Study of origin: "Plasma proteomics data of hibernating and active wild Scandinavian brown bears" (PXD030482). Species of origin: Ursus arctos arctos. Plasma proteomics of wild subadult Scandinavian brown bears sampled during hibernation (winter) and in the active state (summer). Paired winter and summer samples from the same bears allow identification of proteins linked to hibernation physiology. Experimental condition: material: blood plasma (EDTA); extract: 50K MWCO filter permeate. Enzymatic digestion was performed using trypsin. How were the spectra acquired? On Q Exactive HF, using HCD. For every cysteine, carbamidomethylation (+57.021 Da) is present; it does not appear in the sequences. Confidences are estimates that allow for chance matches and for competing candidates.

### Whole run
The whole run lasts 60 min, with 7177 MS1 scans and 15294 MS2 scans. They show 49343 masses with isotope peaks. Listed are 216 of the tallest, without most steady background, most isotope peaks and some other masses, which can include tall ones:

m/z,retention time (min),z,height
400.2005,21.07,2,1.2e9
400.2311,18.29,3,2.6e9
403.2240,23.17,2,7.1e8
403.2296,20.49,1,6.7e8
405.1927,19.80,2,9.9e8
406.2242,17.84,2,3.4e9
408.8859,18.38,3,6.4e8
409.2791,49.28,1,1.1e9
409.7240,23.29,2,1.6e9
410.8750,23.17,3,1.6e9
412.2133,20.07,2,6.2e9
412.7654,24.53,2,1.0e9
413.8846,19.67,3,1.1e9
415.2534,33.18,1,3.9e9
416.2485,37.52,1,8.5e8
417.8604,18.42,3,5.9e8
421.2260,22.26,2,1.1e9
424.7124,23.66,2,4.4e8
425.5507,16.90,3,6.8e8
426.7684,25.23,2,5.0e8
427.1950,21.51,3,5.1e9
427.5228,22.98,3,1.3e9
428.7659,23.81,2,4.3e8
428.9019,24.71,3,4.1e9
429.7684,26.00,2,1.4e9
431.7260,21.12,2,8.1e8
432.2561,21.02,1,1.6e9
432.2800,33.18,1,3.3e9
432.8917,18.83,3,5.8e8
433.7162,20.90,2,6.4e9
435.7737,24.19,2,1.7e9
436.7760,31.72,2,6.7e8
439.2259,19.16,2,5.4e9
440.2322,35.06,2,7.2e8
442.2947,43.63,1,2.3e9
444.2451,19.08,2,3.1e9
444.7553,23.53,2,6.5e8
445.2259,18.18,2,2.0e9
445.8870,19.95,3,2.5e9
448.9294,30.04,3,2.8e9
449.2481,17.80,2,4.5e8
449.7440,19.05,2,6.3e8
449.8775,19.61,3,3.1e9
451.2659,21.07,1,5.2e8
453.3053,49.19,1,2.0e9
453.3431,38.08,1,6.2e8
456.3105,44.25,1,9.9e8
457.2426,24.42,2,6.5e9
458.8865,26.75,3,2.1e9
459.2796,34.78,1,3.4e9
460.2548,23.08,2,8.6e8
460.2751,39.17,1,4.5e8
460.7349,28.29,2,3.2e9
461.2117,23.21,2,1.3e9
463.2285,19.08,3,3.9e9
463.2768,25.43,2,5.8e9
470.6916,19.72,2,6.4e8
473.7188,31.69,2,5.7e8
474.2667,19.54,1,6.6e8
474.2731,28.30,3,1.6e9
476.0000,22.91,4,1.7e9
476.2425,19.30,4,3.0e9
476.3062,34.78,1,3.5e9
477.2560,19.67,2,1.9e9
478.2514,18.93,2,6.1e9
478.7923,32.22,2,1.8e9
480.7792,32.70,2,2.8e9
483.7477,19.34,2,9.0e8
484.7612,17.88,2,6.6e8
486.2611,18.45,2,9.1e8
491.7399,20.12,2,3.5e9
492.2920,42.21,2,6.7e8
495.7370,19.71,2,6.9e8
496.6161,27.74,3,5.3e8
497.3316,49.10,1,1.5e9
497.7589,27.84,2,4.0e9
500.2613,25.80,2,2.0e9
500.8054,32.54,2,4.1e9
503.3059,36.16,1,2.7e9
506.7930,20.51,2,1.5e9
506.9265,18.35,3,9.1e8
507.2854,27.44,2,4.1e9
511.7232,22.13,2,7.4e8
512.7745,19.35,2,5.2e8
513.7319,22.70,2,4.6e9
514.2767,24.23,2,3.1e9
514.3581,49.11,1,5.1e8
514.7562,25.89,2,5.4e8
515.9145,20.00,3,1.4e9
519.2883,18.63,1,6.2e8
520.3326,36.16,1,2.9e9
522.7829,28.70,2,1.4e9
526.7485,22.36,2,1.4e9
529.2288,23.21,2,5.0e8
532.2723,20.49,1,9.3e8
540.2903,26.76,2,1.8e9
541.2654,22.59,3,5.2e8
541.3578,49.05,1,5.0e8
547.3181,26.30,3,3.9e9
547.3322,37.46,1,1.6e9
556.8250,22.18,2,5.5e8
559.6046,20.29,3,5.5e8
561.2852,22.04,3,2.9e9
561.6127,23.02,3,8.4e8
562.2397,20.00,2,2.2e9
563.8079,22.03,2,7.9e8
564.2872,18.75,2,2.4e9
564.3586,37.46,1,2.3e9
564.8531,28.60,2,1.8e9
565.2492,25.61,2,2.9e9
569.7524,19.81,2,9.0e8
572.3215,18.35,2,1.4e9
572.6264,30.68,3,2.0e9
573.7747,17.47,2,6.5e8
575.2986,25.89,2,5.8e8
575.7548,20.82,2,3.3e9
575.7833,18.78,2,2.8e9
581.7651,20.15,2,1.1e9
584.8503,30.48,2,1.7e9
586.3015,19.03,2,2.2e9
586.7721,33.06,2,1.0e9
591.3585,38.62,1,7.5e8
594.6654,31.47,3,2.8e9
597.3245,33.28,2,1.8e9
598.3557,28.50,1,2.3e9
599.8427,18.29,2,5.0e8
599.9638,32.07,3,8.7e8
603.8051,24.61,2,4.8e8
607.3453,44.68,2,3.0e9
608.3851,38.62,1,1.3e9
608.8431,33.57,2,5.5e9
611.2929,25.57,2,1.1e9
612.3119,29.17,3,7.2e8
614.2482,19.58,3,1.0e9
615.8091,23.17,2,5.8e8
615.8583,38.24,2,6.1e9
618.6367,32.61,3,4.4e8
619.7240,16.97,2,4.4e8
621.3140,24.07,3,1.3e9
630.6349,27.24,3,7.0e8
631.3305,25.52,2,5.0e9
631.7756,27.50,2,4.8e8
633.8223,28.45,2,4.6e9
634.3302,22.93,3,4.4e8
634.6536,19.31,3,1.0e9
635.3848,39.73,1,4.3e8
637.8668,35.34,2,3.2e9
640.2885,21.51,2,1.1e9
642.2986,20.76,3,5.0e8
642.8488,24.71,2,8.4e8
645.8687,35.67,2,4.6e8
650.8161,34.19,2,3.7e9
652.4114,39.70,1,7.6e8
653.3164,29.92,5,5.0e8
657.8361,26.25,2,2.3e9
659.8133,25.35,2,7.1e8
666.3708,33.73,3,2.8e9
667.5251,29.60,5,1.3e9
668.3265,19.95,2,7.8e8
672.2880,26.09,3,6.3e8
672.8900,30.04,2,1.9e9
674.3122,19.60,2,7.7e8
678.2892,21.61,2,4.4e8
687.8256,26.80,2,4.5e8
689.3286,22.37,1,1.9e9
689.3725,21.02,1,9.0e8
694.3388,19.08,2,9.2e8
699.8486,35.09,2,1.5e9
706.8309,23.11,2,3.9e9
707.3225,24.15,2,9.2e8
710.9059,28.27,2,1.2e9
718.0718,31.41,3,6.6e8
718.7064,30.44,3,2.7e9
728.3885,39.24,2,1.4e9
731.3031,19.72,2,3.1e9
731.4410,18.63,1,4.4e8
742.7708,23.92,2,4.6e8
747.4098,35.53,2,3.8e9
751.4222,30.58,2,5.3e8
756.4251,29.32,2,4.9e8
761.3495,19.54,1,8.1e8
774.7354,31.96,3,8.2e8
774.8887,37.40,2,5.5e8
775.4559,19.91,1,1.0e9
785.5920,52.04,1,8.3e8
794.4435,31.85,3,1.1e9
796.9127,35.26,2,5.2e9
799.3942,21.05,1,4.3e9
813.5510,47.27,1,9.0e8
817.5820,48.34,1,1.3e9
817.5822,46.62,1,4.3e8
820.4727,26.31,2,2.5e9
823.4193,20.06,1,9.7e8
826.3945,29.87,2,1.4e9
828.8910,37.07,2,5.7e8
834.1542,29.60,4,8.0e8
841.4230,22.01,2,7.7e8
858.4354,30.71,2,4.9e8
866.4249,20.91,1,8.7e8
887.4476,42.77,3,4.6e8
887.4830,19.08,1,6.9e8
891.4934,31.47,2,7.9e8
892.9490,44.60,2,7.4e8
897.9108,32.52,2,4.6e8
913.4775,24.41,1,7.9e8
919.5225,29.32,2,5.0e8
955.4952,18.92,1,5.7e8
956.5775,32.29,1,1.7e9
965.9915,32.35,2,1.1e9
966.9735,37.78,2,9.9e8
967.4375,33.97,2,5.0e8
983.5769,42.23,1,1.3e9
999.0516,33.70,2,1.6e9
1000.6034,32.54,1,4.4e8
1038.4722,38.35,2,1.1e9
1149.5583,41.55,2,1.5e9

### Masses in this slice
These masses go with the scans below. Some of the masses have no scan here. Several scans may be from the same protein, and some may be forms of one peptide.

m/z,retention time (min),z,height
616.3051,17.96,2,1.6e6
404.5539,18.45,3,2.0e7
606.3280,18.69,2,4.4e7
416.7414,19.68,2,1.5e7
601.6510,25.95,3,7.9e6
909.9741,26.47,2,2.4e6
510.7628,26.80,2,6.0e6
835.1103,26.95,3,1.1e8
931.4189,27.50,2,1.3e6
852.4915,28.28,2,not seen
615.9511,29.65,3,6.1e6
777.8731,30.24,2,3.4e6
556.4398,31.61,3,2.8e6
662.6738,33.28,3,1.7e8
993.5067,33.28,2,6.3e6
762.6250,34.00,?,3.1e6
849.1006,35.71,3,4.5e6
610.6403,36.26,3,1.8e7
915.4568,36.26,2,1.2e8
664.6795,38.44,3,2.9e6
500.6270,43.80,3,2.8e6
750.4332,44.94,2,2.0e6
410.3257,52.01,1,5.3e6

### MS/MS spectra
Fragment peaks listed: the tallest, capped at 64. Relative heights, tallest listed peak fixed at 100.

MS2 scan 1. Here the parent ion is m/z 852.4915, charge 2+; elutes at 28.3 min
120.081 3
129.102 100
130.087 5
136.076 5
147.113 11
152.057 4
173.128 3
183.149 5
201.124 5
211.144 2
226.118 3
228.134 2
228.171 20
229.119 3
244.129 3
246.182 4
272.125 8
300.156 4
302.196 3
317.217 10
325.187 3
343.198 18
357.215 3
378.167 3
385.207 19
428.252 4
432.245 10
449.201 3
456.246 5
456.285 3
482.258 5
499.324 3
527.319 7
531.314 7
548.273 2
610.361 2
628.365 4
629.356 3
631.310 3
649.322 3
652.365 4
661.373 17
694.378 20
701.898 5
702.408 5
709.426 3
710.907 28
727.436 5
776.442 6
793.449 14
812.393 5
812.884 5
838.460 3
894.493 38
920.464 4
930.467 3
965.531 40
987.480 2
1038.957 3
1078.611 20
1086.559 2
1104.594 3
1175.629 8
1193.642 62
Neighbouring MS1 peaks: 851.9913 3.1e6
Match: unidentified

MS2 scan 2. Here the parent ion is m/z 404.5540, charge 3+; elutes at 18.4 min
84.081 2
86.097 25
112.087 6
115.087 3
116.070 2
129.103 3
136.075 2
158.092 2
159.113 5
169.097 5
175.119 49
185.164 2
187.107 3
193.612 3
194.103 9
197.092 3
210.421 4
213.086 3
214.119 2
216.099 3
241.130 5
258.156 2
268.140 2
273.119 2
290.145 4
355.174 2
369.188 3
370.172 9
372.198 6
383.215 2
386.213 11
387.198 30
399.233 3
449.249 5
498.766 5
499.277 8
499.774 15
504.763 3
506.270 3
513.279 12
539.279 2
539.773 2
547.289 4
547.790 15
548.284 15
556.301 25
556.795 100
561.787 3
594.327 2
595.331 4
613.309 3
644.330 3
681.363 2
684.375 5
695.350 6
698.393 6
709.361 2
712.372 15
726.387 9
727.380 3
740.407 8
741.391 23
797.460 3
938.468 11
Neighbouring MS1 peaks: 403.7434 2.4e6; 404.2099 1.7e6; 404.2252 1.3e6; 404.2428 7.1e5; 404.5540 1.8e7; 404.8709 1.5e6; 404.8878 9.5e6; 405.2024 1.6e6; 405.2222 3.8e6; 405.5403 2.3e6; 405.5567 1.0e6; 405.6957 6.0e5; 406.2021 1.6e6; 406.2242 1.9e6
Match: VNTRPSGIPDR, probability 0.99
What each peak is:
mz,ion
175.119,y1
290.145,y2
387.198,y3
194.103,y3^2+
644.330,y6
741.391,y7
449.249,y8^2+
499.774,y9^2+
556.795,y10^2+
214.119,b2
712.372,b7
158.092,y1-17
273.119,y2-17
369.188,y3-18
370.172,y3-17
547.790,y10-18^2+
548.284,y10-17^2+
197.092,b2-17
695.350,b7-17
684.375,a7
213.086,int(PD)
216.099,int(NT)
258.156,int(TR)
372.198,int(NTR)
86.097,immonium L/I
112.087,immonium R-17

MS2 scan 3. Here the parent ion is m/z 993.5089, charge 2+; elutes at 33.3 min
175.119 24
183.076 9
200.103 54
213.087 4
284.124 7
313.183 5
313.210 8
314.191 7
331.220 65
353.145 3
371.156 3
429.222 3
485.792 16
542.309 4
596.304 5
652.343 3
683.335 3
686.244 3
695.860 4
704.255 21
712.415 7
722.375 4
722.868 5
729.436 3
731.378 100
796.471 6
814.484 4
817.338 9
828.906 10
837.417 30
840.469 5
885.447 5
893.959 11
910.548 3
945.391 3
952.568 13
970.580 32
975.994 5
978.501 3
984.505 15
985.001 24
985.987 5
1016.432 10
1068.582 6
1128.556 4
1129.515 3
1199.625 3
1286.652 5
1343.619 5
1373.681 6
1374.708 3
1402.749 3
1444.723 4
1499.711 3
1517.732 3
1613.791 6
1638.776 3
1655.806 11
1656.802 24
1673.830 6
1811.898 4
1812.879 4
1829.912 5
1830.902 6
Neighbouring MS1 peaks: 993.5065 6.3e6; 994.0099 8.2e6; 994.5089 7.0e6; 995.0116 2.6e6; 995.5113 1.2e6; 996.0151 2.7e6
Match: AQLPDASSMDLQGLIDRR, probability 0.99
What each peak is:
mz,ion
175.119,y1
331.220,y2
729.436,y6
970.580,y8
652.343,y11^2+
695.860,y12^2+
731.378,y13^2+
1673.830,y15
837.417,y15^2+
893.959,y16^2+
200.103,b2
596.304,b6
683.335,b7
1016.432,b10
1129.515,b11
1655.806,b16
1811.898,b17
313.210,y2-18
314.191,y2-17
429.222,y3-17
542.309,y4-17
712.415,y6-17
840.469,y7-17
952.568,y8-18
1068.582,y9-17
1199.625,y10-17
1286.652,y11-17
1373.681,y12-17
1444.723,y13-17
722.375,y13-18^2+
722.868,y13-17^2+
1656.802,y15-17
828.906,y15-17^2+
885.447,y16-17^2+
183.076,b2-17
1638.776,b16-17
984.505,precursor-18^2+
985.001,precursor-17^2+
213.087,int(PD)
284.124,int(PDA)
371.156,int(PDAS)

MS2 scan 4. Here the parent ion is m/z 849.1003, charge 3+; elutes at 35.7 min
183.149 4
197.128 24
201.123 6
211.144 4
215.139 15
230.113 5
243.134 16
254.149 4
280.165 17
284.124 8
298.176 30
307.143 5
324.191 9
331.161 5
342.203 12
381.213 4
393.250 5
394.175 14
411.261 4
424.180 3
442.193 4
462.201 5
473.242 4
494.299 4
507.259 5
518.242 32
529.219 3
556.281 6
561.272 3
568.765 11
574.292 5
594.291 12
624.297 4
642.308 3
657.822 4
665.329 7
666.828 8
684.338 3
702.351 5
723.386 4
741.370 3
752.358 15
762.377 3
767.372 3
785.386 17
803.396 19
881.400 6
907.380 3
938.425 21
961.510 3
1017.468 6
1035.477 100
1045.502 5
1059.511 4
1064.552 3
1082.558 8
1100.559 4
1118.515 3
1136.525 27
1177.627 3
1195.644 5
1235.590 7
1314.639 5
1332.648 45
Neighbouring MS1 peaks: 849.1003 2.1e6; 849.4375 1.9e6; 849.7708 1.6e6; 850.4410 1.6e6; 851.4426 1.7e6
Match: EIVMTQTPLSLPVTSGEPASISCK, probability 0.75
What each peak is:
mz,ion
307.143,y2
394.175,y3
507.259,y4
594.291,y5
665.329,y6
762.377,y7
1035.477,y10
518.242,y10^2+
1136.525,y11
568.765,y11^2+
1235.590,y12
1332.648,y13
666.828,y13^2+
243.134,b2
342.203,b3
473.242,b4
574.292,b5
702.351,b6
803.396,b7
1100.559,b10
1017.468,y10-18
1118.515,y11-18
1314.639,y13-18
657.822,y13-18^2+
324.191,b3-18
556.281,b5-18
684.338,b6-18
785.386,b7-18
1082.558,b10-18
1195.644,b11-18
215.139,a2
183.149,int(PL-28)
197.128,int(PV)
201.123,int(LS)
211.144,int(PL)
230.113,int(TQ)
280.165,int(PLS-18)
284.124,int(GEP)
298.176,int(PLS)
331.161,int(TQT)
411.261,int(PLSL)
462.201,int(MTQT)

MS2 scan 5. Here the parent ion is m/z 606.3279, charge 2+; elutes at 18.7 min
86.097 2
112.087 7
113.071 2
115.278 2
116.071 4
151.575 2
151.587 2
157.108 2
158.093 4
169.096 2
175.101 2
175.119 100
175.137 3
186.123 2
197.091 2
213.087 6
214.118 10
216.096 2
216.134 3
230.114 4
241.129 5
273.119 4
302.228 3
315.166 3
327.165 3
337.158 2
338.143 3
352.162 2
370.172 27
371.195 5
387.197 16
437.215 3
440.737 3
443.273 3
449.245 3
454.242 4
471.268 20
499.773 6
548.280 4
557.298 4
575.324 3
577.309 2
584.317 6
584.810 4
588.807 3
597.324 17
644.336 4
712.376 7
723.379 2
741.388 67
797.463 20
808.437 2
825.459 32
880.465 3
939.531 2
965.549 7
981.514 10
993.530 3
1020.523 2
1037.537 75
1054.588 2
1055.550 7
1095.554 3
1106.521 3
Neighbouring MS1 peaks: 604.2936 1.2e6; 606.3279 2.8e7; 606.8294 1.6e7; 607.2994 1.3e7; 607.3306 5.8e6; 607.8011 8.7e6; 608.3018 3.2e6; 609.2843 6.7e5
The same neutral mass as scan 2, at another charge and at about the same time. The peaks in common include scan 2's b2, b7, y1, y3, y6, y7, y8^2+ and y9^2+.
Match: VNTRPSGIPDR, probability 0.99
What each peak is:
mz,ion
175.119,y1
387.197,y3
557.298,y5
644.336,y6
741.388,y7
371.195,y7^2+
449.245,y8^2+
499.773,y9^2+
214.118,b2
315.166,b3
471.268,b4
712.376,b7
825.459,b8
1037.537,b10
157.108,y1-18
158.093,y1-17
273.119,y2-17
370.172,y3-17
723.379,y7-18
880.465,y8-17
440.737,y8-17^2+
981.514,y9-17
1095.554,y10-17
548.280,y10-17^2+
197.091,b2-17
454.242,b4-17
808.437,b8-17
186.123,a2
443.273,a4
797.463,a8
597.324,precursor-18^2+
213.087,int(PD)
216.096,int(NT)
86.097,immonium L/I
112.087,immonium R-17

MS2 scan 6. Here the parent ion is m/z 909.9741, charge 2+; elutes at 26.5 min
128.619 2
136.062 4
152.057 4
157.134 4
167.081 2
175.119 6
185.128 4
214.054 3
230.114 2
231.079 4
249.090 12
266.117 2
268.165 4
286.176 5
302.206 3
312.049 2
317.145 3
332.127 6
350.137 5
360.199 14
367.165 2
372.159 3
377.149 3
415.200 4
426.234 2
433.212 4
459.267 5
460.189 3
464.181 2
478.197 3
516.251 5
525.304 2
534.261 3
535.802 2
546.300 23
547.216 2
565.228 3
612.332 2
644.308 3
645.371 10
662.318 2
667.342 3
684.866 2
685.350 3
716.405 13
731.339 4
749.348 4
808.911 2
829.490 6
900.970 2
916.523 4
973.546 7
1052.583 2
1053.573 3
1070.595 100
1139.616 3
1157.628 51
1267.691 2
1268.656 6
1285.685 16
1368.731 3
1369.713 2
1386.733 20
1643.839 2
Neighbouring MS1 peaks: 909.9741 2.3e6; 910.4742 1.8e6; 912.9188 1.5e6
Match: AITM(+15.99)TQSPGSLAVSVGQR, probability 0.99
What each peak is:
mz,ion
175.119,y1
360.199,y3
459.267,y4
546.300,y5
645.371,y6
716.405,y7
829.490,y8
916.523,y9
973.546,y10
1070.595,y11
535.802,y11^2+
1157.628,y12
1285.685,y13
1386.733,y14
185.128,b2
286.176,b3
433.212,b4
534.261,b5
662.318,b6
749.348,b7
1052.583,y11-18
1053.573,y11-17
1139.616,y12-18
1268.656,y13-17
1368.731,y14-18
1369.713,y14-17
684.866,y14-18^2+
808.911,y16-18^2+
268.165,b3-18
415.200,b4-18
516.251,b5-18
644.308,b6-18
685.350,b7-64
731.339,b7-18
157.134,a2
900.970,precursor-18^2+
230.114,int(TQ)
231.079,int(TM(+15.99)-18)
249.090,int(TM(+15.99))
317.145,int(TQS)
332.127,int(TM(+15.99)T-18)
350.137,int(TM(+15.99)T)
377.149,int(M(+15.99)TQ)
426.234,int(PGSLA)
464.181,int(M(+15.99)TQS)
478.197,int(TM(+15.99)TQ)
525.304,int(PGSLAV)

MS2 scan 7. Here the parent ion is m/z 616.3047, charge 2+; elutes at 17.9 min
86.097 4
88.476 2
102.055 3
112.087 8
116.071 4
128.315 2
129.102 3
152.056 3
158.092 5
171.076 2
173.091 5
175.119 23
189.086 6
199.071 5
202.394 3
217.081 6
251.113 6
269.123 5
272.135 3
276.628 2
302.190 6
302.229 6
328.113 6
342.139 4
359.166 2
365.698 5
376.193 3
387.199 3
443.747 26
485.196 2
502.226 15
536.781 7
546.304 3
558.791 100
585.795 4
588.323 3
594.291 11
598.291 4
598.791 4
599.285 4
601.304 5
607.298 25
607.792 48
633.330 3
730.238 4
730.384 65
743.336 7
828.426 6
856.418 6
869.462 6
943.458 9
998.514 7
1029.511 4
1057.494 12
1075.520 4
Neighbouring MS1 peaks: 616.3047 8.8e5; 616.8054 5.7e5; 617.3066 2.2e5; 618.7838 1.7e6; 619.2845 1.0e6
Match: DTERPSGISNR, probability 0.75
What each peak is:
mz,ion
175.119,y1
376.193,y3
546.304,y5
633.330,y6
730.384,y7
365.698,y7^2+
443.747,y8^2+
558.791,y10^2+
217.081,b2
502.226,b4
599.285,b5
743.336,b7
856.418,b8
943.458,b9
1057.494,b10
158.092,y1-17
272.135,y2-17
359.166,y3-17
869.462,y8-17
998.514,y9-17
199.071,b2-18
328.113,b3-18
485.196,b4-17
189.086,a2
828.426,a8
607.298,precursor-18^2+
607.792,precursor-17^2+
387.199,int(TER)
86.097,immonium L/I
102.055,immonium E
112.087,immonium R-17

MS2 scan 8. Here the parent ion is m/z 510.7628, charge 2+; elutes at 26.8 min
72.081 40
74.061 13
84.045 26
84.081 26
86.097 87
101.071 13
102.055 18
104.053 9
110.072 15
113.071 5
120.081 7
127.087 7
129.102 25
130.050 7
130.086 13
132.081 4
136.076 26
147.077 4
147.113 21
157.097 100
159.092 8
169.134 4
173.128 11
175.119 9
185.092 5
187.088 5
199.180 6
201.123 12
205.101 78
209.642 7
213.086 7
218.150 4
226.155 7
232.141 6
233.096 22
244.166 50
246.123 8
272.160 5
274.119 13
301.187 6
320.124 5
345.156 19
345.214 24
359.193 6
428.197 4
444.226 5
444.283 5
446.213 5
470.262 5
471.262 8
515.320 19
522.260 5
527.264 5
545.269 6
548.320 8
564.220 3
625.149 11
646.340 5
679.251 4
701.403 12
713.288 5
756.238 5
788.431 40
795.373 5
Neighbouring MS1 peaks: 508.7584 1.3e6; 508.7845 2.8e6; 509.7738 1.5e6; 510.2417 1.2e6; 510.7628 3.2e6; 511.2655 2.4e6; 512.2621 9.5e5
Match: TMSWAVTPK, probability 0.99
What each peak is:
mz,ion
147.113,y1
244.166,y2
345.214,y3
444.283,y4
515.320,y5
701.403,y6
788.431,y7
233.096,b2
320.124,b3
129.102,y1-18
130.086,y1-17
226.155,y2-18
74.061,a1
205.101,a2
272.160,int(AVT)
345.156,int(SWA)
444.226,int(SWAV)
72.081,immonium V
84.081,immonium K-17
104.053,immonium M
159.092,immonium W

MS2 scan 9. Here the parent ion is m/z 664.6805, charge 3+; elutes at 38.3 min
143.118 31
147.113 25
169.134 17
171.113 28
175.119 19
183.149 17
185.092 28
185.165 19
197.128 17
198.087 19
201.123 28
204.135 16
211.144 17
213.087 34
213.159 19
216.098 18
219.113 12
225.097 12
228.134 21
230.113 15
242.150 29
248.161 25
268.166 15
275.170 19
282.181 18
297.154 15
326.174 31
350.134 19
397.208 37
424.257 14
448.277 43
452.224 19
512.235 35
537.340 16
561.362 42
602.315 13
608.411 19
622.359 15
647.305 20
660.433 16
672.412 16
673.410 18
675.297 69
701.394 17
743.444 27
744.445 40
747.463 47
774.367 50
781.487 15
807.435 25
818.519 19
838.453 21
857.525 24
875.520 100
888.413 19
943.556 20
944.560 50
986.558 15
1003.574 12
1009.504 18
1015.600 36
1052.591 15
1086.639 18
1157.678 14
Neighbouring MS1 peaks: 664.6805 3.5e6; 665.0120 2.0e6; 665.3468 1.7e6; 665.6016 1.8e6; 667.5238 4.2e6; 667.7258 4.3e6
Match: DPLADYVNTQGASVLSLTK, probability 0.99
What each peak is:
mz,ion
147.113,y1
248.161,y2
448.277,y4
561.362,y5
660.433,y6
747.463,y7
875.520,y9
1003.574,y10
213.087,b2
326.174,b3
397.208,b4
512.235,b5
675.297,b6
774.367,b7
888.413,b8
986.558,y10-17
185.092,a2
647.305,a6
183.149,int(PL-28)
185.165,int(VL-28)
198.087,int(NT-18)
201.123,int(LS)
211.144,int(PL)
213.159,int(VL)
216.098,int(NT)
230.113,int(TQ)
282.181,int(PLA)
350.134,int(ADY)

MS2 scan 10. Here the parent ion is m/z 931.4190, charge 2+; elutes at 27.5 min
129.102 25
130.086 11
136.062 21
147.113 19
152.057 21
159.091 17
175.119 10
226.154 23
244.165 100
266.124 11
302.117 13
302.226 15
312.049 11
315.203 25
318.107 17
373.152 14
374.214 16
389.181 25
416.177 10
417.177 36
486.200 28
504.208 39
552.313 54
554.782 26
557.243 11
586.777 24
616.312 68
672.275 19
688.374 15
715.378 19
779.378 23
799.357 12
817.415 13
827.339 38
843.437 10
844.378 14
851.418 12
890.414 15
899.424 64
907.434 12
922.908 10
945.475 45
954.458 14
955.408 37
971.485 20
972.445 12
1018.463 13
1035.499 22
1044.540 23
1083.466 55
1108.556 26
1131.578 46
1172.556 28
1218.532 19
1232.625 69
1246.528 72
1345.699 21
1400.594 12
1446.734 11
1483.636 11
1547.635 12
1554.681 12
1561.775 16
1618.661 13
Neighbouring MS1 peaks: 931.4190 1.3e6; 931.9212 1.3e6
Match: YN(-17.03)GVSWHQQYP(+15.99)GMAPK, probability 0.55; else YN(-17.03)GVSWHQQYPGM(+15.99)APK, probability 0.20
What each peak is (first sequence):
mz,ion
147.113,y1
244.165,y2
315.203,y3
616.312,y6
779.378,y7
907.434,y8
1035.499,y9
1172.556,y10
586.777,y10^2+
318.107,b3
417.177,b4
504.208,b5
827.339,b7
955.408,b8
1083.466,b9
1246.528,b10
1547.635,b13
1618.661,b14
129.102,y1-18
130.086,y1-17
226.154,y2-18
890.414,y8-17
1018.463,y9-17
486.200,b5-18
672.275,b6-18
389.181,a4
799.357,a7
1218.532,a10
922.908,precursor-17^2+
266.124,int(HQ)
302.117,int(P(+15.99)GM)
373.152,int(P(+15.99)GMA)
557.243,int(HQQY)
159.091,immonium W

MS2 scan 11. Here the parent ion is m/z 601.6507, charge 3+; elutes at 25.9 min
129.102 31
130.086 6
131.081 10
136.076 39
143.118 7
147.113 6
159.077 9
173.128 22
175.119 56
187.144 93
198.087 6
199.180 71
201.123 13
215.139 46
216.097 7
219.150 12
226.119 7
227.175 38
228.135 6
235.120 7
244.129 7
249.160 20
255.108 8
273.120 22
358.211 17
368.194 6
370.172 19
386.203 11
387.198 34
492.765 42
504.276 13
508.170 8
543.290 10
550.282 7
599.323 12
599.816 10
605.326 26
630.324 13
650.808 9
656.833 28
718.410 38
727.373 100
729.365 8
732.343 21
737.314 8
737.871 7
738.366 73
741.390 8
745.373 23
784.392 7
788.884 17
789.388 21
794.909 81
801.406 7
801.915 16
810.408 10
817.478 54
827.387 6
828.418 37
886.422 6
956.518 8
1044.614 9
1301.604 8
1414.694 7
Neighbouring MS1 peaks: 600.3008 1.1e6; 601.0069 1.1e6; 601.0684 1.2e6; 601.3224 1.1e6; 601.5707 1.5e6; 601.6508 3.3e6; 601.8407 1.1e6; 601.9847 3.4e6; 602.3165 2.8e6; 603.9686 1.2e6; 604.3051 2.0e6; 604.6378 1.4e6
Match: LLIYDNDKTPSGVPDR, probability 0.75
What each peak is:
mz,ion
175.119,y1
387.198,y3
543.290,y5
630.324,y6
727.373,y7
828.418,y8
956.518,y9
650.808,y12^2+
732.343,y13^2+
788.884,y14^2+
227.175,b2
273.120,y2-17
370.172,y3-17
810.408,y8-18
199.180,a2
226.119,int(SGV-18)
244.129,int(SGV)
508.170,int(YDND)
136.076,immonium Y
789.388,y14^2+ isotope

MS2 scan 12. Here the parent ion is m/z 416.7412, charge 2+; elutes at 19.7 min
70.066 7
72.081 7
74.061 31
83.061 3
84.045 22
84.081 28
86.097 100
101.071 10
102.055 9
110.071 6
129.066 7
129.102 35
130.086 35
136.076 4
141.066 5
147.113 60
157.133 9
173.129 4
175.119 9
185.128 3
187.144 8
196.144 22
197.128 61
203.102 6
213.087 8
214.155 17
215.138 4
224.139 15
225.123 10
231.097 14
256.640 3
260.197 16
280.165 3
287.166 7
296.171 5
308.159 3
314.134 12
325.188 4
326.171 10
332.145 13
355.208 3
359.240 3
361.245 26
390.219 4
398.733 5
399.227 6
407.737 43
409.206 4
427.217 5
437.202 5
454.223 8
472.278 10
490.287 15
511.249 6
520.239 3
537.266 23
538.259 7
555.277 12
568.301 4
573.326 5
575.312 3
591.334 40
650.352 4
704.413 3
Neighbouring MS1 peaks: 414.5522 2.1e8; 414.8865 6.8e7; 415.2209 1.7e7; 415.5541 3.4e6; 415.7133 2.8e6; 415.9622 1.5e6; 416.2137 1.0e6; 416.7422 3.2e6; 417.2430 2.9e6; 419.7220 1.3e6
Match: QLTETIK, probability 0.99
What each peak is:
mz,ion
147.113,y1
260.197,y2
361.245,y3
490.287,y4
591.334,y5
296.171,y5^2+
704.413,y6
129.102,y1-18
130.086,y1-17
472.278,y4-18
573.326,y5-18
287.166,y5-18^2+
224.139,b2-18
225.123,b2-17
325.188,b3-18
326.171,b3-17
555.277,b5-18
101.071,a1
214.155,a2
407.737,precursor-18^2+
187.144,int(LT-28)
197.128,int(LT-18)
203.102,int(TE-28)
213.087,int(TE-18)
215.138,int(LT)
231.097,int(TE)
314.134,int(TET-18)
332.145,int(TET)
74.061,immonium T
84.045,immonium E-18
84.081,immonium K-17
86.097,immonium L/I
102.055,immonium E

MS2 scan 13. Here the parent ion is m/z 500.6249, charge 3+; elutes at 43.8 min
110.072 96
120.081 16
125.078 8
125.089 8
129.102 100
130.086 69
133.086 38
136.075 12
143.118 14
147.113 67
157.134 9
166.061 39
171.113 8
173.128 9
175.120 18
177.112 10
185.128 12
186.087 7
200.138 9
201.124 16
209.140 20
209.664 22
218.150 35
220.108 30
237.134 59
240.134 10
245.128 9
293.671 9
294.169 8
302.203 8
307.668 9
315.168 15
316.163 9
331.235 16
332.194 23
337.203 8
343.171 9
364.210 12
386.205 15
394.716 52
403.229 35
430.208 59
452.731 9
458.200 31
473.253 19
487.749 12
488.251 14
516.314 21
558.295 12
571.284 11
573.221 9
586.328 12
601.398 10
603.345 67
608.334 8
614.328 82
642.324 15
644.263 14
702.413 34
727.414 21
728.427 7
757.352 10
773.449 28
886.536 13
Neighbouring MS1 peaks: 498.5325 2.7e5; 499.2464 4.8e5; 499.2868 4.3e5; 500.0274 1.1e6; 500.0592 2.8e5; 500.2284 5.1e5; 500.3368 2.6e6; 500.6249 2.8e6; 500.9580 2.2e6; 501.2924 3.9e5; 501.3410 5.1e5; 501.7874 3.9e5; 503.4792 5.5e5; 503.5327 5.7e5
Match: ALLAYAVALAGNQPK, probability 0.40
What each peak is:
mz,ion
147.113,y1
614.328,y6
307.668,y6^2+
727.414,y7
364.210,y7^2+
185.128,b2
603.345,b6
702.413,b7
773.449,b8
886.536,b9
129.102,y1-18
130.086,y1-17
157.134,a2
136.075,immonium Y

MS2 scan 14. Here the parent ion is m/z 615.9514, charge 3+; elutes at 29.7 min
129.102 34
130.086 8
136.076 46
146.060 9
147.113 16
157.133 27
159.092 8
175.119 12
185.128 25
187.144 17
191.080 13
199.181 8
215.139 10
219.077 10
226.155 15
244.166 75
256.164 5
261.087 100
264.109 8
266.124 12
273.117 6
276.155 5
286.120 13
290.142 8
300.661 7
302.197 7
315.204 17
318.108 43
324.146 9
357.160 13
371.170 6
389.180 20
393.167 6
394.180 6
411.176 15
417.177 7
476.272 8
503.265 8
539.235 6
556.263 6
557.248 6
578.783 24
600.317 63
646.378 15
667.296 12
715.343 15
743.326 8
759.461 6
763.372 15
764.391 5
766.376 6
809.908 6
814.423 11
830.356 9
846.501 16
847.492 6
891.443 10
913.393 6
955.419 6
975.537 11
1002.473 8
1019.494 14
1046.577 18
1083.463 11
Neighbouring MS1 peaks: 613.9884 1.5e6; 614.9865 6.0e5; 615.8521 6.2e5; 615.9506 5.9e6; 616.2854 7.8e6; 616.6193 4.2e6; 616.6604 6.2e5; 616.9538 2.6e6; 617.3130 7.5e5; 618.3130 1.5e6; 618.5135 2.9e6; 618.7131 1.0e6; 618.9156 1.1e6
Match: YN(-17.03)GVSWHQQYPGMAPK, probability 0.75
What each peak is:
mz,ion
147.113,y1
244.166,y2
315.204,y3
503.265,y5
600.317,y6
300.661,y6^2+
763.372,y7
891.443,y8
1019.494,y9
578.783,y10^2+
715.343,y12^2+
261.087,b2
318.108,b3
417.177,b4
1083.463,b9
129.102,y1-18
130.086,y1-17
226.155,y2-18
1002.473,y9-17
389.180,a4
266.124,int(HQ)
286.120,int(PGM)
324.146,int(WH)
357.160,int(PGMA)
393.167,int(SWH-18)
411.176,int(SWH)
539.235,int(SWHQ)
557.248,int(HQQY)
136.076,immonium Y
159.092,immonium W

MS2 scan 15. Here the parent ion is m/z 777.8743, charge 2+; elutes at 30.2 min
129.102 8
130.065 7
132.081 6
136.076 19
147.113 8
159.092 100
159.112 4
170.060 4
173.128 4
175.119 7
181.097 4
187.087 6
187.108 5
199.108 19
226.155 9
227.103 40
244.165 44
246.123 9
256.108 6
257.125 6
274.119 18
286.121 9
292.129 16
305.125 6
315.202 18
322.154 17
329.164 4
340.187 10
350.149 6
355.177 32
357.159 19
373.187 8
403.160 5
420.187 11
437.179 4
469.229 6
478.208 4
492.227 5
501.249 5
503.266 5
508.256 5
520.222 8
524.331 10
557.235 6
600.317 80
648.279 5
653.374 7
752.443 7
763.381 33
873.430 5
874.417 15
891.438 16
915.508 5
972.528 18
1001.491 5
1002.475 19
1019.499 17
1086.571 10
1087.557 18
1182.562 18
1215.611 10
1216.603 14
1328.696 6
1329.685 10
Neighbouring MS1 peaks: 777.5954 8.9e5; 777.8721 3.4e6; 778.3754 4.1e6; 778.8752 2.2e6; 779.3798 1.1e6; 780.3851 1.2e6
Match: VSWYQQYPGMAPK, probability 0.99
What each peak is:
mz,ion
147.113,y1
244.165,y2
315.202,y3
503.266,y5
600.317,y6
763.381,y7
891.438,y8
1019.499,y9
1182.562,y10
187.108,b2
373.187,b3
129.102,y1-18
226.155,y2-18
874.417,y8-17
1002.475,y9-17
355.177,b3-18
159.112,a2
246.123,int(SW-28)
256.108,int(SW-18)
257.125,int(QQ)
274.119,int(SW)
286.121,int(PGM)
292.129,int(YQ)
322.154,int(WY-28)
350.149,int(WY)
357.159,int(PGMA)
420.187,int(YQQ)
437.179,int(SWY)
478.208,int(WYQ)
136.076,immonium Y
159.092,immonium W

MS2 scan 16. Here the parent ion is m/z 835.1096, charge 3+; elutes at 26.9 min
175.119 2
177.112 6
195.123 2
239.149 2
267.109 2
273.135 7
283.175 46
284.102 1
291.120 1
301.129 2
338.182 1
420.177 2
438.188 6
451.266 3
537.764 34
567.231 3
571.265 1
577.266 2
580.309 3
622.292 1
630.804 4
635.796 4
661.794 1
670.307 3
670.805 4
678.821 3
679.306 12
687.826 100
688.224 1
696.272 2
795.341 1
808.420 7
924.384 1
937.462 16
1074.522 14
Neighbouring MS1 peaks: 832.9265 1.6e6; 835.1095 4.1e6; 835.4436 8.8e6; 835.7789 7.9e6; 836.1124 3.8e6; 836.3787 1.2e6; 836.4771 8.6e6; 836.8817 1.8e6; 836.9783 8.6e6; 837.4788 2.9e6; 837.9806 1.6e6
Match: unidentified

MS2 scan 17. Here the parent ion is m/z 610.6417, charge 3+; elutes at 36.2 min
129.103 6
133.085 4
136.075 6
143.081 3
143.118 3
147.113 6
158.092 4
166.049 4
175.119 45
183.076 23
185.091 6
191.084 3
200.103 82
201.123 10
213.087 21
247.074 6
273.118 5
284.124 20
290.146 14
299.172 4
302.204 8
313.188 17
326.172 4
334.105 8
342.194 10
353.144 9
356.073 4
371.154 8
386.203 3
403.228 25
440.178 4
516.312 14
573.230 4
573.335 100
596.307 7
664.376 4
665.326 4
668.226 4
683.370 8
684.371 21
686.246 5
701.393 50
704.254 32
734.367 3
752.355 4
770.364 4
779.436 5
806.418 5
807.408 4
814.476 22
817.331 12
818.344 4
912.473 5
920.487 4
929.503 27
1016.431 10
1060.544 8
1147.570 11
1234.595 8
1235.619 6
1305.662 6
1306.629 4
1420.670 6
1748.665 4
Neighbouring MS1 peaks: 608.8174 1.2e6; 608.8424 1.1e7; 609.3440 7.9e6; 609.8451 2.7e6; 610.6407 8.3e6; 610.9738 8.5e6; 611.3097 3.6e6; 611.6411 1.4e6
Compared with scan 3, the neutral mass is about 156.10 Da lighter. The peaks in common include that scan's b2, b6, b10 and y1. Moved by the same mass: scan 3's y6 to 573.335 (y5 here), y8 to 814.476 (y7 here).
Match: AQLPDASSMDLQGLIDR, probability 0.99
What each peak is:
mz,ion
175.119,y1
290.146,y2
403.228,y3
516.312,y4
573.335,y5
701.393,y6
814.476,y7
929.503,y8
1060.544,y9
1147.570,y10
1234.595,y11
1305.662,y12
1420.670,y13
200.103,b2
313.188,b3
596.307,b6
770.364,b8
1016.431,b10
158.092,y1-17
273.118,y2-17
386.203,y3-17
684.371,y6-17
342.194,y6-18^2+
912.473,y8-17
183.076,b2-17
665.326,b7-18
752.355,b8-18
185.091,int(PD-28)
213.087,int(PD)
247.074,int(MD)
284.124,int(PDA)
299.172,int(LQG)
326.172,int(LPD)
334.105,int(SMD)
371.154,int(PDAS)

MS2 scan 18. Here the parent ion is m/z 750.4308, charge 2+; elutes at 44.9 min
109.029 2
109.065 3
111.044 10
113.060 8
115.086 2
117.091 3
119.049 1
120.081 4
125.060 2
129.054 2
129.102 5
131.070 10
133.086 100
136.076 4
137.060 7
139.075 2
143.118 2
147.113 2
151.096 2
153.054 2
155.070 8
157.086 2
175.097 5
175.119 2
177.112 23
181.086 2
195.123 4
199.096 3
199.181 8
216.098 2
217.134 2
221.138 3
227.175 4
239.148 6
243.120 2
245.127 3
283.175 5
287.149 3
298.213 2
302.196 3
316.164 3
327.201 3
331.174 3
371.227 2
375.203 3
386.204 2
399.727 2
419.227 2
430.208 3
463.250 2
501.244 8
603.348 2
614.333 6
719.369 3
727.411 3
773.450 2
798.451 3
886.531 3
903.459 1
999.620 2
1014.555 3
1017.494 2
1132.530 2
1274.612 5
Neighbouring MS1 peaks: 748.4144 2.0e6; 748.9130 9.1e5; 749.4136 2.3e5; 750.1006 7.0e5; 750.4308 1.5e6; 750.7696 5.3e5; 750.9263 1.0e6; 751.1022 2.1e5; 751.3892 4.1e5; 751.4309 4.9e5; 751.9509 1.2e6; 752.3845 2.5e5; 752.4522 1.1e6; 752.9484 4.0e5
Match: ALLAYAVALAGNQPK, probability 0.40
What each peak is:
mz,ion
147.113,y1
614.333,y6
727.411,y7
798.451,y8
399.727,y8^2+
298.213,b3
603.348,b6
773.450,b8
886.531,b9
129.102,y1-18
136.076,immonium Y

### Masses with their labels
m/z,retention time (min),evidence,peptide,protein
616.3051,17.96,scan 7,DTERPSGISNR (uncertain),-
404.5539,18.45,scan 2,VNTRPSGIPDR,Ig-like domain-containing protein (A0A452U3X5)
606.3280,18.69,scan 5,VNTRPSGIPDR,Ig-like domain-containing protein (A0A452U3X5)
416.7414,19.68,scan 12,QLTETIK,Pregnancy zone protein-like (A0A8M1H324)
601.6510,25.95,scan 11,LLIYDNDKTPSGVPDR (uncertain),-
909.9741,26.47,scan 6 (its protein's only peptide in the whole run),AITM(+15.99)TQSPGSLAVSVGQR,Ig-like domain-containing protein (A0A452TS32) (rests on one peptide)
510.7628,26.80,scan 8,TMSWAVTPK,Pregnancy zone protein-like (A0A8M1H324)
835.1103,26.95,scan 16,no label,-
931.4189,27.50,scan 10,YN(-17.03)GVSWHQQYP(+15.99)GMAPK (uncertain),"a variant or close relative of Ig-like domain-containing protein (A0A452U3X5), if the peptide is right"
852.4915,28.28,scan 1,no label,-
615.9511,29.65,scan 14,YN(-17.03)GVSWHQQYPGMAPK (uncertain),"a variant or close relative of Ig-like domain-containing protein (A0A452U3X5), if the peptide is right"
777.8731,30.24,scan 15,VSWYQQYPGMAPK,a variant or close relative of Ig-like domain-containing protein (A0A452U3X5)
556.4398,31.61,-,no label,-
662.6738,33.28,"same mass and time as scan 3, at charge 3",AQLPDASSMDLQGLIDRR,Vitamin D-binding protein (A0A452TH18)
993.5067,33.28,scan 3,AQLPDASSMDLQGLIDRR,Vitamin D-binding protein (A0A452TH18)
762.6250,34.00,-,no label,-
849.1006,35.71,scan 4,EIVMTQTPLSLPVTSGEPASISCK (uncertain),-
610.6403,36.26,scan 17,AQLPDASSMDLQGLIDR,Vitamin D-binding protein (A0A452TH18)
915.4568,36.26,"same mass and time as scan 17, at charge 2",AQLPDASSMDLQGLIDR,Vitamin D-binding protein (A0A452TH18)
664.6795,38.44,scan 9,DPLADYVNTQGASVLSLTK,PLG
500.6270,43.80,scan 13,ALLAYAVALAGNQPK (only a guess),-
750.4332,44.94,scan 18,ALLAYAVALAGNQPK (only a guess),-
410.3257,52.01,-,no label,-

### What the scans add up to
- Scans 2, 5 and 15: 2 peptides of Ig-like domain-containing protein (A0A452U3X5, Ursus maritimus) or of its close relatives. Scans 10 and 14 may belong here too.
- Scans 3 and 17: 2 peptides of Vitamin D-binding protein (GC, A0A452TH18, Ursus maritimus). These scans cover residues 515-532 of its 561 residues.
- Scans 8 and 12: 2 peptides of Pregnancy zone protein-like (LOC103669182, A0A8M1H324, Ursus maritimus). These scans cover residues 857-865 and 997-1003 of its 1478 residues.